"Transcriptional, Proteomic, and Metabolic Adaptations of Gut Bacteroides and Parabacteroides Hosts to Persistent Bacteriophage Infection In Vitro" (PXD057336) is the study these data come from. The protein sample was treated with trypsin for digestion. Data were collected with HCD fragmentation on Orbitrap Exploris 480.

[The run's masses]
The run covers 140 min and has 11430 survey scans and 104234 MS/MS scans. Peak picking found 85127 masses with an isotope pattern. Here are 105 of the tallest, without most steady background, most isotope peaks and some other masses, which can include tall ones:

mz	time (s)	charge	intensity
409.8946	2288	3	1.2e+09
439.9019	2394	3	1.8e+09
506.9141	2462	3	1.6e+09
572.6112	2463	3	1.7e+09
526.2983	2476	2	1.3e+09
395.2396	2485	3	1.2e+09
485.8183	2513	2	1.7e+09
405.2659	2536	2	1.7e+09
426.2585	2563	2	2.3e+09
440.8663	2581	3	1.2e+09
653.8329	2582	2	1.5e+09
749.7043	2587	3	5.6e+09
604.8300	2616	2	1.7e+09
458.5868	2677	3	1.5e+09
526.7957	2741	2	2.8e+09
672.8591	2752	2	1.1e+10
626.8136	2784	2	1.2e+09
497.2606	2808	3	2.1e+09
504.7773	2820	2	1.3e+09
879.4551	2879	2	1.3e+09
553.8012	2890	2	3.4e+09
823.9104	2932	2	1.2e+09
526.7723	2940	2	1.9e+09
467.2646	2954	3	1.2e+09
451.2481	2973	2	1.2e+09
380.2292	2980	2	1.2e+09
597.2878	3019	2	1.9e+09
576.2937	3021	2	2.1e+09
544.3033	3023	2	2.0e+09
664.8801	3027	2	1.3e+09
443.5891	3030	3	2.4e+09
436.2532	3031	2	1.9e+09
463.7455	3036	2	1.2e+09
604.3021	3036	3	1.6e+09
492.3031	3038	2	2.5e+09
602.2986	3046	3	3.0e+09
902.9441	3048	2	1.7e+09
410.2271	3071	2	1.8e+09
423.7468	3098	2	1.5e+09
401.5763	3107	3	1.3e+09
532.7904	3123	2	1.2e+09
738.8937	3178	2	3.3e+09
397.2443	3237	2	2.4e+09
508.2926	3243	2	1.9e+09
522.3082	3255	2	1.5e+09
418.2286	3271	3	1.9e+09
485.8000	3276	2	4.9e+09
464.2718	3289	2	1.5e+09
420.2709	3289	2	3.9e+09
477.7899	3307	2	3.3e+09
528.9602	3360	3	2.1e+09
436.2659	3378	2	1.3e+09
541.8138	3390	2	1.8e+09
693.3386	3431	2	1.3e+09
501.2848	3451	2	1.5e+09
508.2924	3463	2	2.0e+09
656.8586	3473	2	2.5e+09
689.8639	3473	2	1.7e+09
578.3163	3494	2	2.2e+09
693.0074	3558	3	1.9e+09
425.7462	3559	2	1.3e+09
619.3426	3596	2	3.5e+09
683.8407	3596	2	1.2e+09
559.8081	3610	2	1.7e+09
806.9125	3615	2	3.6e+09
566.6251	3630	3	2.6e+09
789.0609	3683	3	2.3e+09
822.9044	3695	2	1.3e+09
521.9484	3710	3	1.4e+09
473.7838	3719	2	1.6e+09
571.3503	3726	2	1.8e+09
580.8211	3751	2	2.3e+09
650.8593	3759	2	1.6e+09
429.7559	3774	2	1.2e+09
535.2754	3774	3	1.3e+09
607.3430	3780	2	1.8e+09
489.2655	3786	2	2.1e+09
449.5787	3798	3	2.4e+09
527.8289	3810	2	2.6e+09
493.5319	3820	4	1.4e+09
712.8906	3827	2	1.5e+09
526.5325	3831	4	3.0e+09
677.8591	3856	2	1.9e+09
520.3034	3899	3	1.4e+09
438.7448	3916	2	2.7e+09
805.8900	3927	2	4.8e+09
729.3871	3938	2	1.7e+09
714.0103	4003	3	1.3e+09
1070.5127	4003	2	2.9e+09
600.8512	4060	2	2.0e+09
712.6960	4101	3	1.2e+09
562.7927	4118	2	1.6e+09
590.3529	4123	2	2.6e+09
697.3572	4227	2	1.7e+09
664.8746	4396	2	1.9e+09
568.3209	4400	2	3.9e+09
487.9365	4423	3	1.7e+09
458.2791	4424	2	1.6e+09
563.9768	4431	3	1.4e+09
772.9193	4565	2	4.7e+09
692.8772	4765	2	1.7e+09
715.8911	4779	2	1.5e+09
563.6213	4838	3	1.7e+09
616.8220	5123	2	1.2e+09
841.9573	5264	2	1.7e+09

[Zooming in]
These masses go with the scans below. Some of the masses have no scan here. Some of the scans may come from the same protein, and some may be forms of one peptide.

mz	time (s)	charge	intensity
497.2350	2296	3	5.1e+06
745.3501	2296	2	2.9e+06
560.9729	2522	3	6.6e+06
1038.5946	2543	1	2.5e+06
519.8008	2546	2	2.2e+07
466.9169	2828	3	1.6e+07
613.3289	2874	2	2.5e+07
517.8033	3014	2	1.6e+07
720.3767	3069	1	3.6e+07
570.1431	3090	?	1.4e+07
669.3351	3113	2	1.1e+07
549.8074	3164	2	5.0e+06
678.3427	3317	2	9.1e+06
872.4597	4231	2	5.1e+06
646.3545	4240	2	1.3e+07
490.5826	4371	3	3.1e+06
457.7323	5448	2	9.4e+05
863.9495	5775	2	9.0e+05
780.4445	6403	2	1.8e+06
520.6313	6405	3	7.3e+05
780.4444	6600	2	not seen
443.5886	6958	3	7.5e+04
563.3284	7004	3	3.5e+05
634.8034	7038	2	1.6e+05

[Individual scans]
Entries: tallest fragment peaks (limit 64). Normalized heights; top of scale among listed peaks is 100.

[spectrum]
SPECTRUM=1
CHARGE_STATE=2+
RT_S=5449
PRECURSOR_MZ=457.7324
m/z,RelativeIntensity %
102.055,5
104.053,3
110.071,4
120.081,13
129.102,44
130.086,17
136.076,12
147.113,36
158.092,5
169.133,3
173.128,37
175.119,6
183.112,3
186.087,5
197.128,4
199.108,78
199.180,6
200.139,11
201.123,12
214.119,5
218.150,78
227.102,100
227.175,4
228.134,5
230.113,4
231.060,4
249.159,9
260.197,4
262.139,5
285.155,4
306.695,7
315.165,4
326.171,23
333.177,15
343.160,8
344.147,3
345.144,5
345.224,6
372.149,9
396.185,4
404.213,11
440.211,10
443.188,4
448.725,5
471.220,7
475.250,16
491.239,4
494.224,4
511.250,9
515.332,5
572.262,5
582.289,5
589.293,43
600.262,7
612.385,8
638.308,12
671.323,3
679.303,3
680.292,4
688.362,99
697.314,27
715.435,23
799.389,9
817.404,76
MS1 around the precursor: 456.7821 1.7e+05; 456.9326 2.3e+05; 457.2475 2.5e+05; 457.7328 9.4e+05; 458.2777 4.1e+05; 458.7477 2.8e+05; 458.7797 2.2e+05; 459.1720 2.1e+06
Peak identities:
y1 147.113
y2 218.150
y3 333.177
y4 404.213
y5 475.250
y6 589.293
y7 688.362
y8 817.404
b2 227.102
b3 326.171
b4 440.211
b5 511.250
b6 582.289
b7 697.314
y1-H2O 129.102
y1-NH3 130.086
y2-H2O 200.139
y2-NH3 201.123
y3-H2O 315.165
y6-NH3 572.262
y8-H2O 799.389
b5-NH3 494.224
b7-H2O 679.303
b7-NH3 680.292
a2 199.108
p-H2O++ 448.725
internal-NA-CO 158.092
internal-NA 186.087
internal-VN 214.119
internal-VNA 285.155
internal-EVN 343.160
internal-NAAD 372.149
Imm-E 102.055
Best match: PEVNAADAK (near certain)

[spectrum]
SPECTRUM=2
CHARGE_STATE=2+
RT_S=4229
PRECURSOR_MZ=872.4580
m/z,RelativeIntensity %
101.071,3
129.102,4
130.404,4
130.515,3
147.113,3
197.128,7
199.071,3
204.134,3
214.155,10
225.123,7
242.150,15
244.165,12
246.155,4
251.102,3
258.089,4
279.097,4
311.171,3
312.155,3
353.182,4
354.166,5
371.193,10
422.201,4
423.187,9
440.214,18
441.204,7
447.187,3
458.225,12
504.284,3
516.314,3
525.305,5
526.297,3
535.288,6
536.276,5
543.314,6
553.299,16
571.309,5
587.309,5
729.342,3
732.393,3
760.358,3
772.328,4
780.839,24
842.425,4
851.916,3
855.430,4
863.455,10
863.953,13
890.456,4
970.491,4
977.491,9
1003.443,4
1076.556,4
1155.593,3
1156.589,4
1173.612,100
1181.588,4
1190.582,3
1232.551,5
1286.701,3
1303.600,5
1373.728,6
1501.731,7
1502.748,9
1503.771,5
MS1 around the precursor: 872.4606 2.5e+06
Peak identities:
y1 147.113
y2 204.134
y5 516.314
y7 732.393
y9 890.456
y10 977.491
y11 1076.556
y12 1173.612
y12++ 587.309
y13 1286.701
y14 1373.728
b2 242.150
b3 371.193
b4 458.225
b5 571.309
y1-H2O 129.102
y12-H2O 1155.593
y12-NH3 1156.589
b2-NH3 225.123
b3-H2O 353.182
b3-NH3 354.166
b4-H2O 440.214
b5-H2O 553.299
a1 101.071
a2 214.155
a5 543.314
p-H2O++ 863.455
p-NH3++ 863.953
internal-PV 197.128
Best match: QLESIPVSSASEALQGK (near certain)

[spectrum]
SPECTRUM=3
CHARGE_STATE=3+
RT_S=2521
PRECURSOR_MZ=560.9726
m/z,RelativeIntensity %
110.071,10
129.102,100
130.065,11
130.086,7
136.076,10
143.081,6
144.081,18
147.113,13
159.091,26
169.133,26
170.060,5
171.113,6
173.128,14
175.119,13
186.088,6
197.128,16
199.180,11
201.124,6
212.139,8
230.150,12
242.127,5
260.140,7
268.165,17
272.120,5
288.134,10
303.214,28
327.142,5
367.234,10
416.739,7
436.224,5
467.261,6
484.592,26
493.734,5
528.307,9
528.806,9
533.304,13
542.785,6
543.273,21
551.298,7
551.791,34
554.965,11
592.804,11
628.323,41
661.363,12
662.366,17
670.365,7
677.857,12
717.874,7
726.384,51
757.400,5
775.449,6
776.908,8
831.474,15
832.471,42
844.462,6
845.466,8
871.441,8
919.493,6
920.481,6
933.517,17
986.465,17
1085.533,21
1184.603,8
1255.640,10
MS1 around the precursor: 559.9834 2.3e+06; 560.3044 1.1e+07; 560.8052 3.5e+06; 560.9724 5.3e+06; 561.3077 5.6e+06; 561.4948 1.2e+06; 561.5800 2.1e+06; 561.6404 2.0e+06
Peak identities:
y1 175.119
y5 533.304
y6 670.365
y7 757.400
y8 871.441
y8++ 436.224
y9 986.465
y9++ 493.734
y10 1085.533
y10++ 543.273
y11 1184.603
y11++ 592.804
y12 1255.640
y12++ 628.323
y13++ 677.857
y14++ 726.384
y14+++ 484.592
y15++ 776.908
b2 230.150
y14-NH3++ 717.874
b2-H2O 212.139
p-H2O+++ 554.965
internal-PVA 268.165
internal-PVAV 367.234
Imm-H 110.071
Best match: KTPVAVVDNSHSALSR (near certain)

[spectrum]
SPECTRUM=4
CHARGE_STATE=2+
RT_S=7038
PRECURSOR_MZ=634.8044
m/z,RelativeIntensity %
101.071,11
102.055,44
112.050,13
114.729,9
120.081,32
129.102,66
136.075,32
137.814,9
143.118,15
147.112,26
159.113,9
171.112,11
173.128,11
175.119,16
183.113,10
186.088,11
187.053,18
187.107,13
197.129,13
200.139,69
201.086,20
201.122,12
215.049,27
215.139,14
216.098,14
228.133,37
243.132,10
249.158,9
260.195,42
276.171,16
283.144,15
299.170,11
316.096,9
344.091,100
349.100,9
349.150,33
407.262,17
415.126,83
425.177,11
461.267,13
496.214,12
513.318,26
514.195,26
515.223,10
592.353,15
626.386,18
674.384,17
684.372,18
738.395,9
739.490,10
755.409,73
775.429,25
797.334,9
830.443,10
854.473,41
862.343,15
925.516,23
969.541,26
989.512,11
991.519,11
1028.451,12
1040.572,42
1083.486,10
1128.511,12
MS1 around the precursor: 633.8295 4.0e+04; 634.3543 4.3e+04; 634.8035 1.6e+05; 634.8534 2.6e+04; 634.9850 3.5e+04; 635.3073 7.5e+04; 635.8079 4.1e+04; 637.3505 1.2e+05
Peak identities:
y2 260.195
y3 407.262
y5 684.372
y6 755.409
y7 854.473
y8 925.516
b2 215.049
b3 344.091
b4 415.126
b5 514.195
b8 862.343
y6-NH3 738.395
a2 187.053
a3 316.096
internal-ANY 349.150
Imm-E 102.055
Imm-F 120.081
Imm-Y 136.075
Best match: C[Pyro-carbamidomethyl]AEAVANYFKL (likely)

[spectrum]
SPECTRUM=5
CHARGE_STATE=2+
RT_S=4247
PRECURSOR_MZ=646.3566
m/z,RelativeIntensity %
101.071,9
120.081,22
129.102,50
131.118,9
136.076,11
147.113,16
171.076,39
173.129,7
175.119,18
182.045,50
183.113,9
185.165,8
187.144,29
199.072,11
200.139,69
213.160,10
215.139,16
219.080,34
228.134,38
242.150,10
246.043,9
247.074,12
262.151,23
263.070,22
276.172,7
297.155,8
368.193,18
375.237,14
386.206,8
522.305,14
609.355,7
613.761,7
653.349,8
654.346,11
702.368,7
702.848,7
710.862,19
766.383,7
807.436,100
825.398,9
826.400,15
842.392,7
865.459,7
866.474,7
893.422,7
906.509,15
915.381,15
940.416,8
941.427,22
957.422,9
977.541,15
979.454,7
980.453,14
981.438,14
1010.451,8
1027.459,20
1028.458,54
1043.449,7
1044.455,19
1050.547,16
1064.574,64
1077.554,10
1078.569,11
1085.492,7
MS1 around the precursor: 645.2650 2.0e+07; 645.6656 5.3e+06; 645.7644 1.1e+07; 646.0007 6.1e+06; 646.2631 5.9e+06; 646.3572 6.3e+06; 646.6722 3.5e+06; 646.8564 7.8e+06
Peak identities:
y1 175.119
y3 375.237
y7 807.436
y8 906.509
y9 977.541
y10 1064.574
b2 228.134
b4 386.206
b3-H2O 297.155
b4-H2O 368.193
a2 200.139
Imm-F 120.081
Best match: NISAVPTFSVTR (near certain)

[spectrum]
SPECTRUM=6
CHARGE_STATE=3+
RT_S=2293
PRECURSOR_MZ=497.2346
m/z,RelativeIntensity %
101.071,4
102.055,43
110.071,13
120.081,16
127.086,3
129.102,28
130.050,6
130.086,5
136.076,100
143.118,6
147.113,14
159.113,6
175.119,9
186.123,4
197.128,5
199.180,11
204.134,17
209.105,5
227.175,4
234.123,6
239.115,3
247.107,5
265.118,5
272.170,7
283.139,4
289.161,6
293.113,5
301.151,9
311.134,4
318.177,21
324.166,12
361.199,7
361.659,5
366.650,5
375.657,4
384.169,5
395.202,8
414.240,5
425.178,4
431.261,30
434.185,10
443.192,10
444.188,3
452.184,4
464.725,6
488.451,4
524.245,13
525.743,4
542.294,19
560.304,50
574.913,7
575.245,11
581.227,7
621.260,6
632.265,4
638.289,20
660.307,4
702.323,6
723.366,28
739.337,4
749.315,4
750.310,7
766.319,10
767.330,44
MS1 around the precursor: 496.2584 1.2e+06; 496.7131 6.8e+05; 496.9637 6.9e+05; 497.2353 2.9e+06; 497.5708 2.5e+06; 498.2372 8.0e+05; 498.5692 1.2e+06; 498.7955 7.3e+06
Peak identities:
y1 147.113
y2 204.134
y3 318.177
y4 431.261
y5 560.304
y6 723.366
b3 324.166
b4 395.202
b5 524.245
b6 638.289
b7 767.330
b7++ 384.169
y1-H2O 129.102
y1-NH3 130.086
y2-H2O 186.123
y3-NH3 301.151
y5-H2O 542.294
b6-NH3 621.260
b6-NH3++ 311.134
b7-H2O 749.315
b7-NH3 750.310
b7-NH3++ 375.657
a2 159.113
a7 739.337
internal-HA 209.105
internal-EY-CO 265.118
internal-EY 293.113
Imm-E 102.055
Imm-H 110.071
Imm-Y 136.076
Best match: SVHAENEYELNGK (near certain)

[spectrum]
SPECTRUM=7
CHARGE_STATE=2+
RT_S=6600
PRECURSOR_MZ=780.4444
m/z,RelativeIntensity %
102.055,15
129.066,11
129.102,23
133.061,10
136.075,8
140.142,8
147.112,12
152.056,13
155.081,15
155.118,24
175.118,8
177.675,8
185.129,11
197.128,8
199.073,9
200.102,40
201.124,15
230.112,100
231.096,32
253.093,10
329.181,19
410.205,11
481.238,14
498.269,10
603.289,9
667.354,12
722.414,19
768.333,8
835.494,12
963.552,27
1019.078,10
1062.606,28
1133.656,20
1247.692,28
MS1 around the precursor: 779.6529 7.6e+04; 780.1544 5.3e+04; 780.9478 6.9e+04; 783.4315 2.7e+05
Peak identities:
y1 147.112
y6 722.414
y7 835.494
y8 963.552
y9 1062.606
y10 1133.656
y11 1247.692
b2 129.066
b3 200.102
b6 498.269
y1-H2O 129.102
b5-NH3 410.205
b6-NH3 481.238
Imm-E 102.055
Imm-Y 136.075
Best match: GAALNAVQIAEYLVK (near certain)

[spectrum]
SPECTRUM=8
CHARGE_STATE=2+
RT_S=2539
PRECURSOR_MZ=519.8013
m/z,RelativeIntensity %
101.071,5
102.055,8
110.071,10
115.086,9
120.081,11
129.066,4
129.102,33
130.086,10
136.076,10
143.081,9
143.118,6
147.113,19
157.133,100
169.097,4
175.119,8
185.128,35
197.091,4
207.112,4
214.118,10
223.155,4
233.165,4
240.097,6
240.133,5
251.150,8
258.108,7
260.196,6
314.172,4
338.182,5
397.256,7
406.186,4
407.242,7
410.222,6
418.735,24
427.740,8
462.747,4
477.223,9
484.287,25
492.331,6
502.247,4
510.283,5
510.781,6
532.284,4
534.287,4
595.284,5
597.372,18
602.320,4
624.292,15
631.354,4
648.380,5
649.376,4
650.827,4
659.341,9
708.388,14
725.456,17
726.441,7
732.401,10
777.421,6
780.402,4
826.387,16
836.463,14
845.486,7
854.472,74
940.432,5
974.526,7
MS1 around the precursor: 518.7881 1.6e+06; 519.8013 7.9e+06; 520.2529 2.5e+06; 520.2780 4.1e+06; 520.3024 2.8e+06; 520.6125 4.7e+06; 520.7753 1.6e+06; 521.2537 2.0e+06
Peak identities:
y1 147.113
y2 260.196
y3 397.256
y4 484.287
y5 597.372
y7 854.472
y7++ 427.740
b2 185.128
b3 314.172
y1-H2O 129.102
y1-NH3 130.086
y7-H2O 836.463
y7-H2O++ 418.735
a2 157.133
internal-HI-CO 223.155
internal-EQ-H2O 240.097
internal-HI 251.150
internal-EQ 258.108
internal-LSH 338.182
Imm-Q 101.071
Imm-E 102.055
Imm-H 110.071
Best match: AIEQLSHIK (near certain)
Probably co-isolated: VNTTFAAC[Carbamidomethyl]R, charge 2, m/z 520.25; its peaks: y1 175.119, b2 214.118, y3 406.186, y4 477.223, y5 624.292, y7 826.387, y8 940.432

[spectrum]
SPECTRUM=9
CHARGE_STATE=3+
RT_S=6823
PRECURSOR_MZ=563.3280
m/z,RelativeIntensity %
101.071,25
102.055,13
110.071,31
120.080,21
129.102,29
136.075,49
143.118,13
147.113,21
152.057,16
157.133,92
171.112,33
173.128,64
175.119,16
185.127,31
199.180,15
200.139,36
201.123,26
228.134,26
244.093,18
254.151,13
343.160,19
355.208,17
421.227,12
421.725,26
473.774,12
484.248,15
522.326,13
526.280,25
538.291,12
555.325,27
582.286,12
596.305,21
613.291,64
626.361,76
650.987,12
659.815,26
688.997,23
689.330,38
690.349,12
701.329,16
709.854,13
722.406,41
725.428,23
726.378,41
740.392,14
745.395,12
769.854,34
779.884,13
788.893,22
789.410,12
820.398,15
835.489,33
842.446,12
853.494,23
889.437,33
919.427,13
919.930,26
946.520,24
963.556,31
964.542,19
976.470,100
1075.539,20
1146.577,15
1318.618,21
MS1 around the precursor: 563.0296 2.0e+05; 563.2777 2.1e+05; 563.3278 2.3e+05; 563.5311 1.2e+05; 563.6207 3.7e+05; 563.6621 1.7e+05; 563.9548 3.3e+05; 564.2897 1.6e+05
Against scan 7, this peptide measures about 128.09 Da heavier. Recurring here: that scan's y1, y6, y7 and y8. Shifted by that mass: scan 7's b6 to 626.361 (b7 here).
Peak identities:
y1 147.113
y4 522.326
y6 722.406
y7 835.489
y8 963.556
b6 555.325
b7 626.361
b8 725.428
b9 853.494
y1-H2O 129.102
y8-NH3 946.520
b3-H2O++ 120.080
b6-NH3 538.291
Imm-Q 101.071
Imm-E 102.055
Imm-Y 136.075
Best match: KGAALNAVQIAEYLVK (very likely)
Probably co-isolated: IGTVGDAVSYIEEHAK, charge 3, m/z 563.62; its peaks: b2 171.112, y3 355.208, y4 484.248, y5 613.291, y6 726.378, y7 889.437, y8 976.470, y9 1075.539, y10 1146.577, y12 1318.618

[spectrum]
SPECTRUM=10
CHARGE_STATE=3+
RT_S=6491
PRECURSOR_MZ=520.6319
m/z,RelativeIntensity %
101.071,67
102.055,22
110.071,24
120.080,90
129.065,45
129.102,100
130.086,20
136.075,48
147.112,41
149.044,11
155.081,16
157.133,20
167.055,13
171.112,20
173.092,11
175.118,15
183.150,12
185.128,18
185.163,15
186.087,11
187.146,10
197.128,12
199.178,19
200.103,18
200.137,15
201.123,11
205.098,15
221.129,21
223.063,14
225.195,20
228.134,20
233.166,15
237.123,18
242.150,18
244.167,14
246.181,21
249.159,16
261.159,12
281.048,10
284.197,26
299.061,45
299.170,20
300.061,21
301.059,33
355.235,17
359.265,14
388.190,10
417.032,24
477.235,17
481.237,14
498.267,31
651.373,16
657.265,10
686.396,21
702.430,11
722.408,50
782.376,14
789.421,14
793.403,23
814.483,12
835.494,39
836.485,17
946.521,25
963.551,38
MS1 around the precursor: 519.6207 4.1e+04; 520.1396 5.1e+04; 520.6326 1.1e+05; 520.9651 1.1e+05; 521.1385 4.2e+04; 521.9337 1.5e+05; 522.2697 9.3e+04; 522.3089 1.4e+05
Same neutral mass as scan 7, in a different charge state, but 2 min earlier. Shared peaks include scan 7's b2, b3, b6, y1, y6, y7 and y8.
Peak identities:
y1 147.112
y2 246.181
y3 359.265
y5 651.373
y6 722.408
y7 835.494
y8 963.551
b2 129.065
b3 200.103
b6 498.267
y1-H2O 129.102
y1-NH3 130.086
y8-NH3 946.521
b6-NH3 481.237
a2 101.071
internal-ALN 299.170
internal-IAEY 477.235
Imm-E 102.055
Imm-Y 136.075
Best match: GAALNAVQIAEYLVK (near certain)

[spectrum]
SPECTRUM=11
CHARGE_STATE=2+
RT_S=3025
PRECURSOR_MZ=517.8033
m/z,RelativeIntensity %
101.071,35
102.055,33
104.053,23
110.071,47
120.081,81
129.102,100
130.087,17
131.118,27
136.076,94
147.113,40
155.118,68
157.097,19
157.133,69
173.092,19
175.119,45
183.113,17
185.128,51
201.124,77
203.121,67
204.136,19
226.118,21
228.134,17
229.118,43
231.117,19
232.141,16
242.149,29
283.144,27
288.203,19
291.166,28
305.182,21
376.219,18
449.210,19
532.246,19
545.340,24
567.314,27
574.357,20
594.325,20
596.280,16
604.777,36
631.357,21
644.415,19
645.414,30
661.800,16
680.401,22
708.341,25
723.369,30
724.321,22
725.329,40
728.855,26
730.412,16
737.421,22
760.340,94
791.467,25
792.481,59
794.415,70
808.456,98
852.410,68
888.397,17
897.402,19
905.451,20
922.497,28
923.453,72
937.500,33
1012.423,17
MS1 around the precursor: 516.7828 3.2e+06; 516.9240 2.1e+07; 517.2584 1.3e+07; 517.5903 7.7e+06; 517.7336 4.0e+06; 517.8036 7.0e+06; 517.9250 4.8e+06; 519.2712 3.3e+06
Peak identities:
y1 175.119
y2 288.203
y4 545.340
y5 644.415
b2-H2O 226.118
Imm-E 102.055
Imm-F 120.081
Best match: KDFVEKIR (very likely)
Probably co-isolated: IAEEAFATGK, charge 2, m/z 518.77; its peaks: y1 147.113, b2 185.128, y2 204.136, y3 305.182, y4 376.219, y6 594.325, y7 723.369, y8 852.410, y9 923.453

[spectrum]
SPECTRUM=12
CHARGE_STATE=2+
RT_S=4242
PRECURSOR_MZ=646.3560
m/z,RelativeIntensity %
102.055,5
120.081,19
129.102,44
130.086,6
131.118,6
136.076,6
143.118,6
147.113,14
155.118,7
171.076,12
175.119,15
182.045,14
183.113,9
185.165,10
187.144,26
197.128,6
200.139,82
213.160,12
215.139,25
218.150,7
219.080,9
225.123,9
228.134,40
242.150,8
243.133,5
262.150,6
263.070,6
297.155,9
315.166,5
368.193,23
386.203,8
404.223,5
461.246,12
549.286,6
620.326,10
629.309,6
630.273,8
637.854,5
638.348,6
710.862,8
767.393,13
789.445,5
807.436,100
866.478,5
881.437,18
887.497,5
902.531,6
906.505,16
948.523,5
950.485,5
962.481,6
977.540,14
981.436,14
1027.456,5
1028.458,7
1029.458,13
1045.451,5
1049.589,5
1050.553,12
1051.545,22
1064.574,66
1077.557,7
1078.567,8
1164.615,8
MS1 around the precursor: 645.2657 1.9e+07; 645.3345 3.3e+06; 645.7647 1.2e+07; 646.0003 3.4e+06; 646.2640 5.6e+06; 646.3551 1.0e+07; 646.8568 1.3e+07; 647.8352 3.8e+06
The same precursor as scan 5 and at about the same time. Recurring here: that scan's b2, b4, y1, y7, y8, y9 and y10.
Peak identities:
y1 175.119
y7 807.436
y7++ 404.223
y8 906.505
y9 977.540
y10 1064.574
b2 228.134
b3 315.166
b4 386.203
b3-H2O 297.155
b4-H2O 368.193
a2 200.139
internal-VP 197.128
Imm-F 120.081
Best match: NISAVPTFSVTR (very likely)
Probably co-isolated: ELGLNFATETAK, charge 2, m/z 647.33; its peaks: y1 147.113, y2 218.150, b2 243.133, y5 549.286, y6 620.326, y7 767.393, y8 881.437, y10 1051.545

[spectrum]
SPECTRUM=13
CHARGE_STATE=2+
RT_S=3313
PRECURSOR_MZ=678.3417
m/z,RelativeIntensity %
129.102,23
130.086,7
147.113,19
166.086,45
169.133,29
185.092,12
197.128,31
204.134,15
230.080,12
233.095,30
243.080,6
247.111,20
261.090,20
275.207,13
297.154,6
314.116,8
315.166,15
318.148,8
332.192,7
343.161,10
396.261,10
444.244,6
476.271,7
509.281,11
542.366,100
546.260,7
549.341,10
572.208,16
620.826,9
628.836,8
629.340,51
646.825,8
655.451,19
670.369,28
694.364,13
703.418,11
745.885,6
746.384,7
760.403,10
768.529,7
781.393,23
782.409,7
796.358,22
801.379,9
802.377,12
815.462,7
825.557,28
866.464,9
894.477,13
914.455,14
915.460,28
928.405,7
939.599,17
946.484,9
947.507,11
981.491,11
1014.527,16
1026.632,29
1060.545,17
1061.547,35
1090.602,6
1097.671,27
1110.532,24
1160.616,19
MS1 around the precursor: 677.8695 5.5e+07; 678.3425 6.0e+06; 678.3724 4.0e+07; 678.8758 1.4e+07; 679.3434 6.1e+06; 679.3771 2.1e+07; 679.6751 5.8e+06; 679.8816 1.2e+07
Peak identities:
y1 147.113
y4 444.244
y7 801.379
y8 914.455
b3 230.080
b4 343.161
y1-H2O 129.102
y1-NH3 130.086
a4 315.166
Best match: GDGLVLQDNPAEK (very likely)
Probably co-isolated: VM[Oxidation]EDYGAVTEVK, charge 2, m/z 678.82; its peaks: b2 247.111, y4 476.271, y8 866.464, y9 981.491, y10 1110.532

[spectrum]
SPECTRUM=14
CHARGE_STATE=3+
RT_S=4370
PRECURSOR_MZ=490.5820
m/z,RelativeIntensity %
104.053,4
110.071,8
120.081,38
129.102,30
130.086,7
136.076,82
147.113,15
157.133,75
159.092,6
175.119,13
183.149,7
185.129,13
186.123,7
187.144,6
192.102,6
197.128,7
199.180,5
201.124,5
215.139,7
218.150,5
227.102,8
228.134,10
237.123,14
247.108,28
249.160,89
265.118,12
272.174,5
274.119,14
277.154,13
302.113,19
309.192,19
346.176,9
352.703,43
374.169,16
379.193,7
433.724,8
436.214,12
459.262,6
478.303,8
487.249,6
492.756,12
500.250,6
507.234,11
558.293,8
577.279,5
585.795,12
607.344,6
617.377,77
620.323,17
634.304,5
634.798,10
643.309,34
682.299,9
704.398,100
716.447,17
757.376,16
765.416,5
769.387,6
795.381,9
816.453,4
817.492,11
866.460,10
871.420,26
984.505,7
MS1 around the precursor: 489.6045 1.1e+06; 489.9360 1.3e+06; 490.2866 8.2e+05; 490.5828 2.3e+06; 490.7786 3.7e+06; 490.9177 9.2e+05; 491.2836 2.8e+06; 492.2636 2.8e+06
Peak identities:
y1 175.119
y4 507.234
y5 620.323
y6 757.376
y6++ 379.193
y7 871.420
y7++ 436.214
y8 984.505
y8++ 492.756
y9++ 585.795
y10++ 643.309
b2 185.129
y9-NH3++ 577.279
y10-H2O++ 634.304
y10-NH3++ 634.798
a2 157.133
Imm-M 104.053
Imm-H 110.071
Imm-W 159.092
Best match: AIDWINHLNMSR (near certain)

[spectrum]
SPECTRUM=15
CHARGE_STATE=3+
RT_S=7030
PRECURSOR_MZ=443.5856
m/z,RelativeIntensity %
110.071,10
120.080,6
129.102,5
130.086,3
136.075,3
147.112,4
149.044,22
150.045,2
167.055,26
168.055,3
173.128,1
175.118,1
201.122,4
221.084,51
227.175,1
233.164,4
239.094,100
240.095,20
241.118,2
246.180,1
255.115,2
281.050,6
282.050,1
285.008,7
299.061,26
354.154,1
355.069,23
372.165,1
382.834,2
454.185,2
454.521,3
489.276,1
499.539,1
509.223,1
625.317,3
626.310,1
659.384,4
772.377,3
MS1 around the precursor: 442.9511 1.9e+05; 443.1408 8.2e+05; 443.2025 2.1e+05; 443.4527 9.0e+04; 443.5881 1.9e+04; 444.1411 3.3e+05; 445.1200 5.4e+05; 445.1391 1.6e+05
Peak identities: no assignments
Best match: unassigned

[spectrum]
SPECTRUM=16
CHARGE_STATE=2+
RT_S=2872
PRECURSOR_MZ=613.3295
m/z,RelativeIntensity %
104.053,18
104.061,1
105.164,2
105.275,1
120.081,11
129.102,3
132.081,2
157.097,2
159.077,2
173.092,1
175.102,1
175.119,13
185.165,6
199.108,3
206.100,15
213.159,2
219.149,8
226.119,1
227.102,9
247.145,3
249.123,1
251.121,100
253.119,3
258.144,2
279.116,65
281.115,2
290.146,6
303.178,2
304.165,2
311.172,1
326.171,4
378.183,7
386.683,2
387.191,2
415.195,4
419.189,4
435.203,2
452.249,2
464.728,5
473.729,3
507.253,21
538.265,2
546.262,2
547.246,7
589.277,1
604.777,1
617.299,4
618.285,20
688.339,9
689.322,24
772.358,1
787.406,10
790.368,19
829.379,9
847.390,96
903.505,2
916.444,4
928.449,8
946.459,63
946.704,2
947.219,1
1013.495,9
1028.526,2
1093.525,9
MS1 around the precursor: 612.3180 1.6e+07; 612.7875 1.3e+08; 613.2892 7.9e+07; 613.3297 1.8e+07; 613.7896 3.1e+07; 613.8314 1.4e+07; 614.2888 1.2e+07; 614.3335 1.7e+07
Peak identities:
y1 175.119
y2 303.178
y4 546.262
y5 617.299
y6 688.339
y7 787.406
y8 916.444
y9 1013.495
y9++ 507.253
b2 213.159
y3-NH3 415.195
a2 185.165
Best match: VLPEVAANEQR (very likely)
Probably co-isolated: MFVGTAAQEDR, charge 2, m/z 612.79; its peaks: b2 279.116, y2 290.146, b3 378.183, y3 419.189, b4 435.203, y4 547.246, y5 618.285, y6 689.322, y7 790.368, y8 847.390, y9 946.459, y10 1093.525

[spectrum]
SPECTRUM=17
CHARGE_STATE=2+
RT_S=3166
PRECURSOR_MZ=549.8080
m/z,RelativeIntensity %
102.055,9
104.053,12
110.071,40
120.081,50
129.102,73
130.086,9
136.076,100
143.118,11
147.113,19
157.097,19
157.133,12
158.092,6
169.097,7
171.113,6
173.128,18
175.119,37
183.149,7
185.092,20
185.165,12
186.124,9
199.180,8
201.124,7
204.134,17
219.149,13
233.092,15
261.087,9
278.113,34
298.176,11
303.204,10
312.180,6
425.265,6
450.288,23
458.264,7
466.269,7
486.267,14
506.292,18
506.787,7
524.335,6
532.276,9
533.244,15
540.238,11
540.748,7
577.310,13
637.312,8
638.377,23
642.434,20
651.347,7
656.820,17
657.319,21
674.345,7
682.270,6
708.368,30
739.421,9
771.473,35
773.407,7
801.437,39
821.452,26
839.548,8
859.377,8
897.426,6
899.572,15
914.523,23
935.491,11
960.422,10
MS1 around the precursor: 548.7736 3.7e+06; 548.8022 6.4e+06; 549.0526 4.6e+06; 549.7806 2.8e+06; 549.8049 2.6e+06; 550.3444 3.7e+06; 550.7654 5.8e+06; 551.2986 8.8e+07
Peak identities:
y1 175.119
y2 312.180
y3 425.265
y4 524.335
y5 638.377
y6 801.437
y7 914.523
y8++ 506.292
b2 185.092
b3 298.176
b6 674.345
y1-NH3 158.092
b6-NH3 657.319
a2 157.097
Imm-H 110.071
Imm-Y 136.076
Best match: SPLYNVLHR (near certain)
Probably co-isolated: YNLGNAYVGK, charge 2, m/z 549.78; its peaks: y1 147.113, y2 204.134, b2 278.113, y3 303.204, y4 466.269, y6 651.347, y7 708.368, y8 821.452, y9 935.491

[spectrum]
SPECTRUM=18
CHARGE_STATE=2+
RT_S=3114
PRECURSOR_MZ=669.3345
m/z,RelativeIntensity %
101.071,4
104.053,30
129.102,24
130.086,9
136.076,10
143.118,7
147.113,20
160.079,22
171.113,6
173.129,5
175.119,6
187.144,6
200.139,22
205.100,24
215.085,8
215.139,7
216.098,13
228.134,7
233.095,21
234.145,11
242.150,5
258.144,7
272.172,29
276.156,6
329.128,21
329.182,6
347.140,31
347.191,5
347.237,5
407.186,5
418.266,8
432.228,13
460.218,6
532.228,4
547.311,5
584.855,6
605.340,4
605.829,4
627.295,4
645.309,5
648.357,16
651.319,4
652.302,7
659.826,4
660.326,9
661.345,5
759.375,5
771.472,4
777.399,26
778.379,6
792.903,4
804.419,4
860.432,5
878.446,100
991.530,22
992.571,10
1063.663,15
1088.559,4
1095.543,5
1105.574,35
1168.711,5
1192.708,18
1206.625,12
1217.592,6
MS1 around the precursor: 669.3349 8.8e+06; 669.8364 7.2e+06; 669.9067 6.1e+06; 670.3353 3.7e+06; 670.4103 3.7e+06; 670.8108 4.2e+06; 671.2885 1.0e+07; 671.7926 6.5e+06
Peak identities:
y1 147.113
y2 234.145
y4 418.266
y5 547.311
y6 648.357
y7 777.399
y8 878.446
y9 991.530
y10 1105.574
y11 1206.625
b2 233.095
b3 347.140
b4 460.218
y1-H2O 129.102
y1-NH3 130.086
y8-H2O 860.432
b2-H2O 215.085
b3-H2O 329.128
a2 205.100
a4 432.228
p-H2O++ 660.326
internal-IT-CO 187.144
internal-NI-CO 200.139
internal-IT 215.139
internal-TN 216.098
internal-NI 228.134
internal-TNI 329.182
Imm-M 104.053
Best match: MTNITETEALSK (near certain)
Probably co-isolated: AVLQRPLTLAEK, charge 2, m/z 669.91; its peaks: b2 171.113, y2 276.156, y3 347.191, b10 1063.663, y10 1168.711, b11 1192.708

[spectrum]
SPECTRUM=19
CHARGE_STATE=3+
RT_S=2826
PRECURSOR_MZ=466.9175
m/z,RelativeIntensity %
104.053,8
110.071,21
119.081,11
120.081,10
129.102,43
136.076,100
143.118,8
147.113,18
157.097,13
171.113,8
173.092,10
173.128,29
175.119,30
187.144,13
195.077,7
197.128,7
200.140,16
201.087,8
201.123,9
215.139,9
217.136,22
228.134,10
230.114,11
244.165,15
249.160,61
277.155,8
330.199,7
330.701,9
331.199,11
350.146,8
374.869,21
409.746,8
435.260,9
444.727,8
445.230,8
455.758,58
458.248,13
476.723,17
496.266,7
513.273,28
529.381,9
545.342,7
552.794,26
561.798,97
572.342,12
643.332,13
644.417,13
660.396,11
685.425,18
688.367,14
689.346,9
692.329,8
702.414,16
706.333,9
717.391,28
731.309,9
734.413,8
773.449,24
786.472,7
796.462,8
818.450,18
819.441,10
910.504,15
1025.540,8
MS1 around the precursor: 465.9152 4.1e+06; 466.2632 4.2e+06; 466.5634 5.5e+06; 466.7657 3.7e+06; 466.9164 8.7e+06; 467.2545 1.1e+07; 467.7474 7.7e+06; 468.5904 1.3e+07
Peak identities:
y1 175.119
y4 529.381
y5 644.417
y6 773.449
y7 910.504
y7++ 455.758
y8 1025.540
y8++ 513.273
y9++ 561.798
y9+++ 374.869
y10++ 643.332
b2 277.155
y3-NH3++ 200.140
y9-H2O++ 552.794
a2 249.160
internal-PDH 350.146
Imm-H 110.071
Imm-Y 136.076
Best match: LYPDHEDLLKR (near certain)
Probably co-isolated: M[Oxidation]TIQLSPK, charge 2, m/z 467.26; its peaks: y1 147.113, y2 244.165, y3 331.199, y5 572.342, y6 685.425, y7 786.472

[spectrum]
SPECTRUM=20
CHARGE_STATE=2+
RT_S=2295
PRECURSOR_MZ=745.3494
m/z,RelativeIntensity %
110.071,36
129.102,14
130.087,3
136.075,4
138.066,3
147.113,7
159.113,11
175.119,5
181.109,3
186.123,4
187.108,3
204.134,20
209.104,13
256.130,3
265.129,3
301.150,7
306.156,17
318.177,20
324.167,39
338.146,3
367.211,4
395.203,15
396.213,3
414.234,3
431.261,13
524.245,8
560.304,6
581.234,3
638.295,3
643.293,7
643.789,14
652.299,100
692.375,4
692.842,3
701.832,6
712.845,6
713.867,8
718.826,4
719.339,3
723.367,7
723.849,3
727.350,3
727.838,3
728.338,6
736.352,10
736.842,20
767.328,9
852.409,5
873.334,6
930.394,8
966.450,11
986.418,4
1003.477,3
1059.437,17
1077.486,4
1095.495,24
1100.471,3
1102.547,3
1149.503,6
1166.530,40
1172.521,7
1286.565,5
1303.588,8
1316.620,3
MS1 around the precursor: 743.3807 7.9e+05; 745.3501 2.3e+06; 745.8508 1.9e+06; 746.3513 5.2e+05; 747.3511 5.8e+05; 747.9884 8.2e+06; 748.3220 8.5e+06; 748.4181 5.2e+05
The same neutral mass as scan 6, in a different charge state and at about the same time. The peaks in common include that scan's b6, b7, y1, y2, y3, y4, y5 and y6.
Peak identities:
y1 147.113
y2 204.134
y3 318.177
y4 431.261
y5 560.304
y6 723.367
y7 852.409
y8 966.450
y9 1095.495
y10 1166.530
y11 1303.588
y11++ 652.299
y12++ 701.832
b2 187.108
b3 324.167
b4 395.203
b5 524.245
b6 638.295
b7 767.328
b8 930.394
b9 1059.437
b10 1172.521
b11 1286.565
b11++ 643.789
y1-H2O 129.102
y1-NH3 130.087
y2-H2O 186.123
y3-NH3 301.150
y4-NH3 414.234
y9-H2O 1077.486
y10-NH3 1149.503
y11-H2O++ 643.293
b3-H2O 306.156
a2 159.113
a4 367.211
p-NH3++ 736.842
internal-HA-CO 181.109
internal-HA 209.104
internal-HAE 338.146
Imm-H 110.071
Imm-Y 136.075
Best match: SVHAENEYELNGK (near certain)

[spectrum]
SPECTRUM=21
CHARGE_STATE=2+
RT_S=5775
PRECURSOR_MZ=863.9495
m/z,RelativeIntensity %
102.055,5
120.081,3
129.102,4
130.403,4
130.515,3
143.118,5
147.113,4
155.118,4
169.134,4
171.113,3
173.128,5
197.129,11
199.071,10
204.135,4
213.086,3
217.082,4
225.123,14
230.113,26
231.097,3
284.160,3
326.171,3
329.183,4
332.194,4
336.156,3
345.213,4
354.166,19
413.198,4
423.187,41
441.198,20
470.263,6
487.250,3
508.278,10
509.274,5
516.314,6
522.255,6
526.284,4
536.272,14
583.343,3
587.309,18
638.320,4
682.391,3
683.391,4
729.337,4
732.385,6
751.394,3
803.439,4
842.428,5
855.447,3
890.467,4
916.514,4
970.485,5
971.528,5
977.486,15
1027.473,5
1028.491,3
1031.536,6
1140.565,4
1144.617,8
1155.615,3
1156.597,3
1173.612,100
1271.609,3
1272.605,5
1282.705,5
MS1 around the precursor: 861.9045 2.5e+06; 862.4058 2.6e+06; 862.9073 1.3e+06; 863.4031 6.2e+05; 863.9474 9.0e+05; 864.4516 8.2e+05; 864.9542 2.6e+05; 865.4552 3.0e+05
Compared with scan 2, this peptide measures about 17.02 Da lighter. Recurring here: scan 2's y1, y2, y5, y7, y9, y10, y12 and y12++. Shifted by that mass: scan 2's b3 to 354.166, b4 to 441.198.
Peak identities:
y1 147.113
y2 204.135
y3 332.194
y5 516.314
y7 732.385
y9 890.467
y10 977.486
y12 1173.612
y12++ 587.309
b2 225.123
b3 354.166
b4 441.198
y1-H2O 129.102
y12-H2O 1155.615
y12-NH3 1156.597
b3-H2O 336.156
b4-H2O 423.187
b5-H2O 536.272
a2 197.129
a3 326.171
internal-ES-H2O 199.071
internal-ES 217.082
internal-PVS 284.160
Imm-E 102.055
Best match: [Gln->pyro-Glu]-QLESIPVSSASEALQGK (near certain)
Probably co-isolated: GIIDAILDGSIDKAPTK, charge 2, m/z 863.99; its peaks: b2 171.113, y3 345.213, b5 470.263, b6 583.343, y9 916.514, y10 1031.536, y11 1144.617

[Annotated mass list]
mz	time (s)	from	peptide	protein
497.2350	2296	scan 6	SVHAENEYELNGK	Regulatory protein RecX (A0A6N2X768)
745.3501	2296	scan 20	SVHAENEYELNGK	Regulatory protein RecX (A0A6N2X768)
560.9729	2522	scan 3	KTPVAVVDNSHSALSR	ABC transporter permease (A0A412XQL1)
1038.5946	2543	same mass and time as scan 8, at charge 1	AIEQLSHIK	asd
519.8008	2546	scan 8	AIEQLSHIK	asd
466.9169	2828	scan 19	LYPDHEDLLKR	Cupin domain-containing protein (A0AB37M851)
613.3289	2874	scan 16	VLPEVAANEQR	FAD-binding protein (A0AB37MD67)
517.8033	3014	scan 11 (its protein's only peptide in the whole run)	KDFVEKIR	Glycoside hydrolase (A0A7J5QTB4) (rests on one peptide)
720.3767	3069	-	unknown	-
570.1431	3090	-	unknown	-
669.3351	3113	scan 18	MTNITETEALSK	Regulatory protein RecX (A0A6N2X768)
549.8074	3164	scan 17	SPLYNVLHR	ABC transporter permease (A0A412XQL1)
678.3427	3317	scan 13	GDGLVLQDNPAEK	asd
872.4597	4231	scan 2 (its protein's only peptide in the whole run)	QLESIPVSSASEALQGK	TonB dependent receptor (A0A6N2WFB0) (rests on one peptide)
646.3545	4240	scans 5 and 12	NISAVPTFSVTR	ABC transporter permease (A0A412XQL1)
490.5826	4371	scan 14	AIDWINHLNMSR	Cupin domain-containing protein (A0AB37M851)
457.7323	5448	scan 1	PEVNAADAK	asd
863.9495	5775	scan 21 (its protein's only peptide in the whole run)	[Gln->pyro-Glu]-QLESIPVSSASEALQGK	TonB dependent receptor (A0A6N2WFB0) (rests on one peptide)
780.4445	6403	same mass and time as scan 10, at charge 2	GAALNAVQIAEYLVK	asd
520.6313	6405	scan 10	GAALNAVQIAEYLVK	asd
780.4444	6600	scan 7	GAALNAVQIAEYLVK	asd
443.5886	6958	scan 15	unknown	-
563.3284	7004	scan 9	KGAALNAVQIAEYLVK	asd
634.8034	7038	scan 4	C[Pyro-carbamidomethyl]AEAVANYFKL (uncertain)	FAD-binding protein (A0AB37MD67), if the peptide is right

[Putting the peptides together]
- Scans 1, 7, 8, 9, 10 and 13: 5 peptides of Aspartate-semialdehyde dehydrogenase (asd, A0A139KUL1, Bacteroides intestinalis). These scans cover residues 108-116, 139-147, 264-276 and 316-331 of its 335 residues.
- Scans 3, 5, 12 and 17: 3 peptides of ABC transporter permease (DWW10_24620, A0A412XQL1, Bacteroides intestinalis). These scans cover residues 3-11, 68-79 and 444-459 of its 817 residues.
- Scans 6, 18 and 20: 2 peptides of Regulatory protein RecX (BILFYP9_04342, A0A6N2X768, Bacteroides intestinalis). These scans cover residues 1-12 and 118-130 of its 159 residues.
- Scans 14 and 19: 2 peptides of Cupin domain-containing protein (DWZ32_17200, A0AB37M851, Bacteroides intestinalis). These scans cover residues 3-14 and 141-151 of its 154 residues.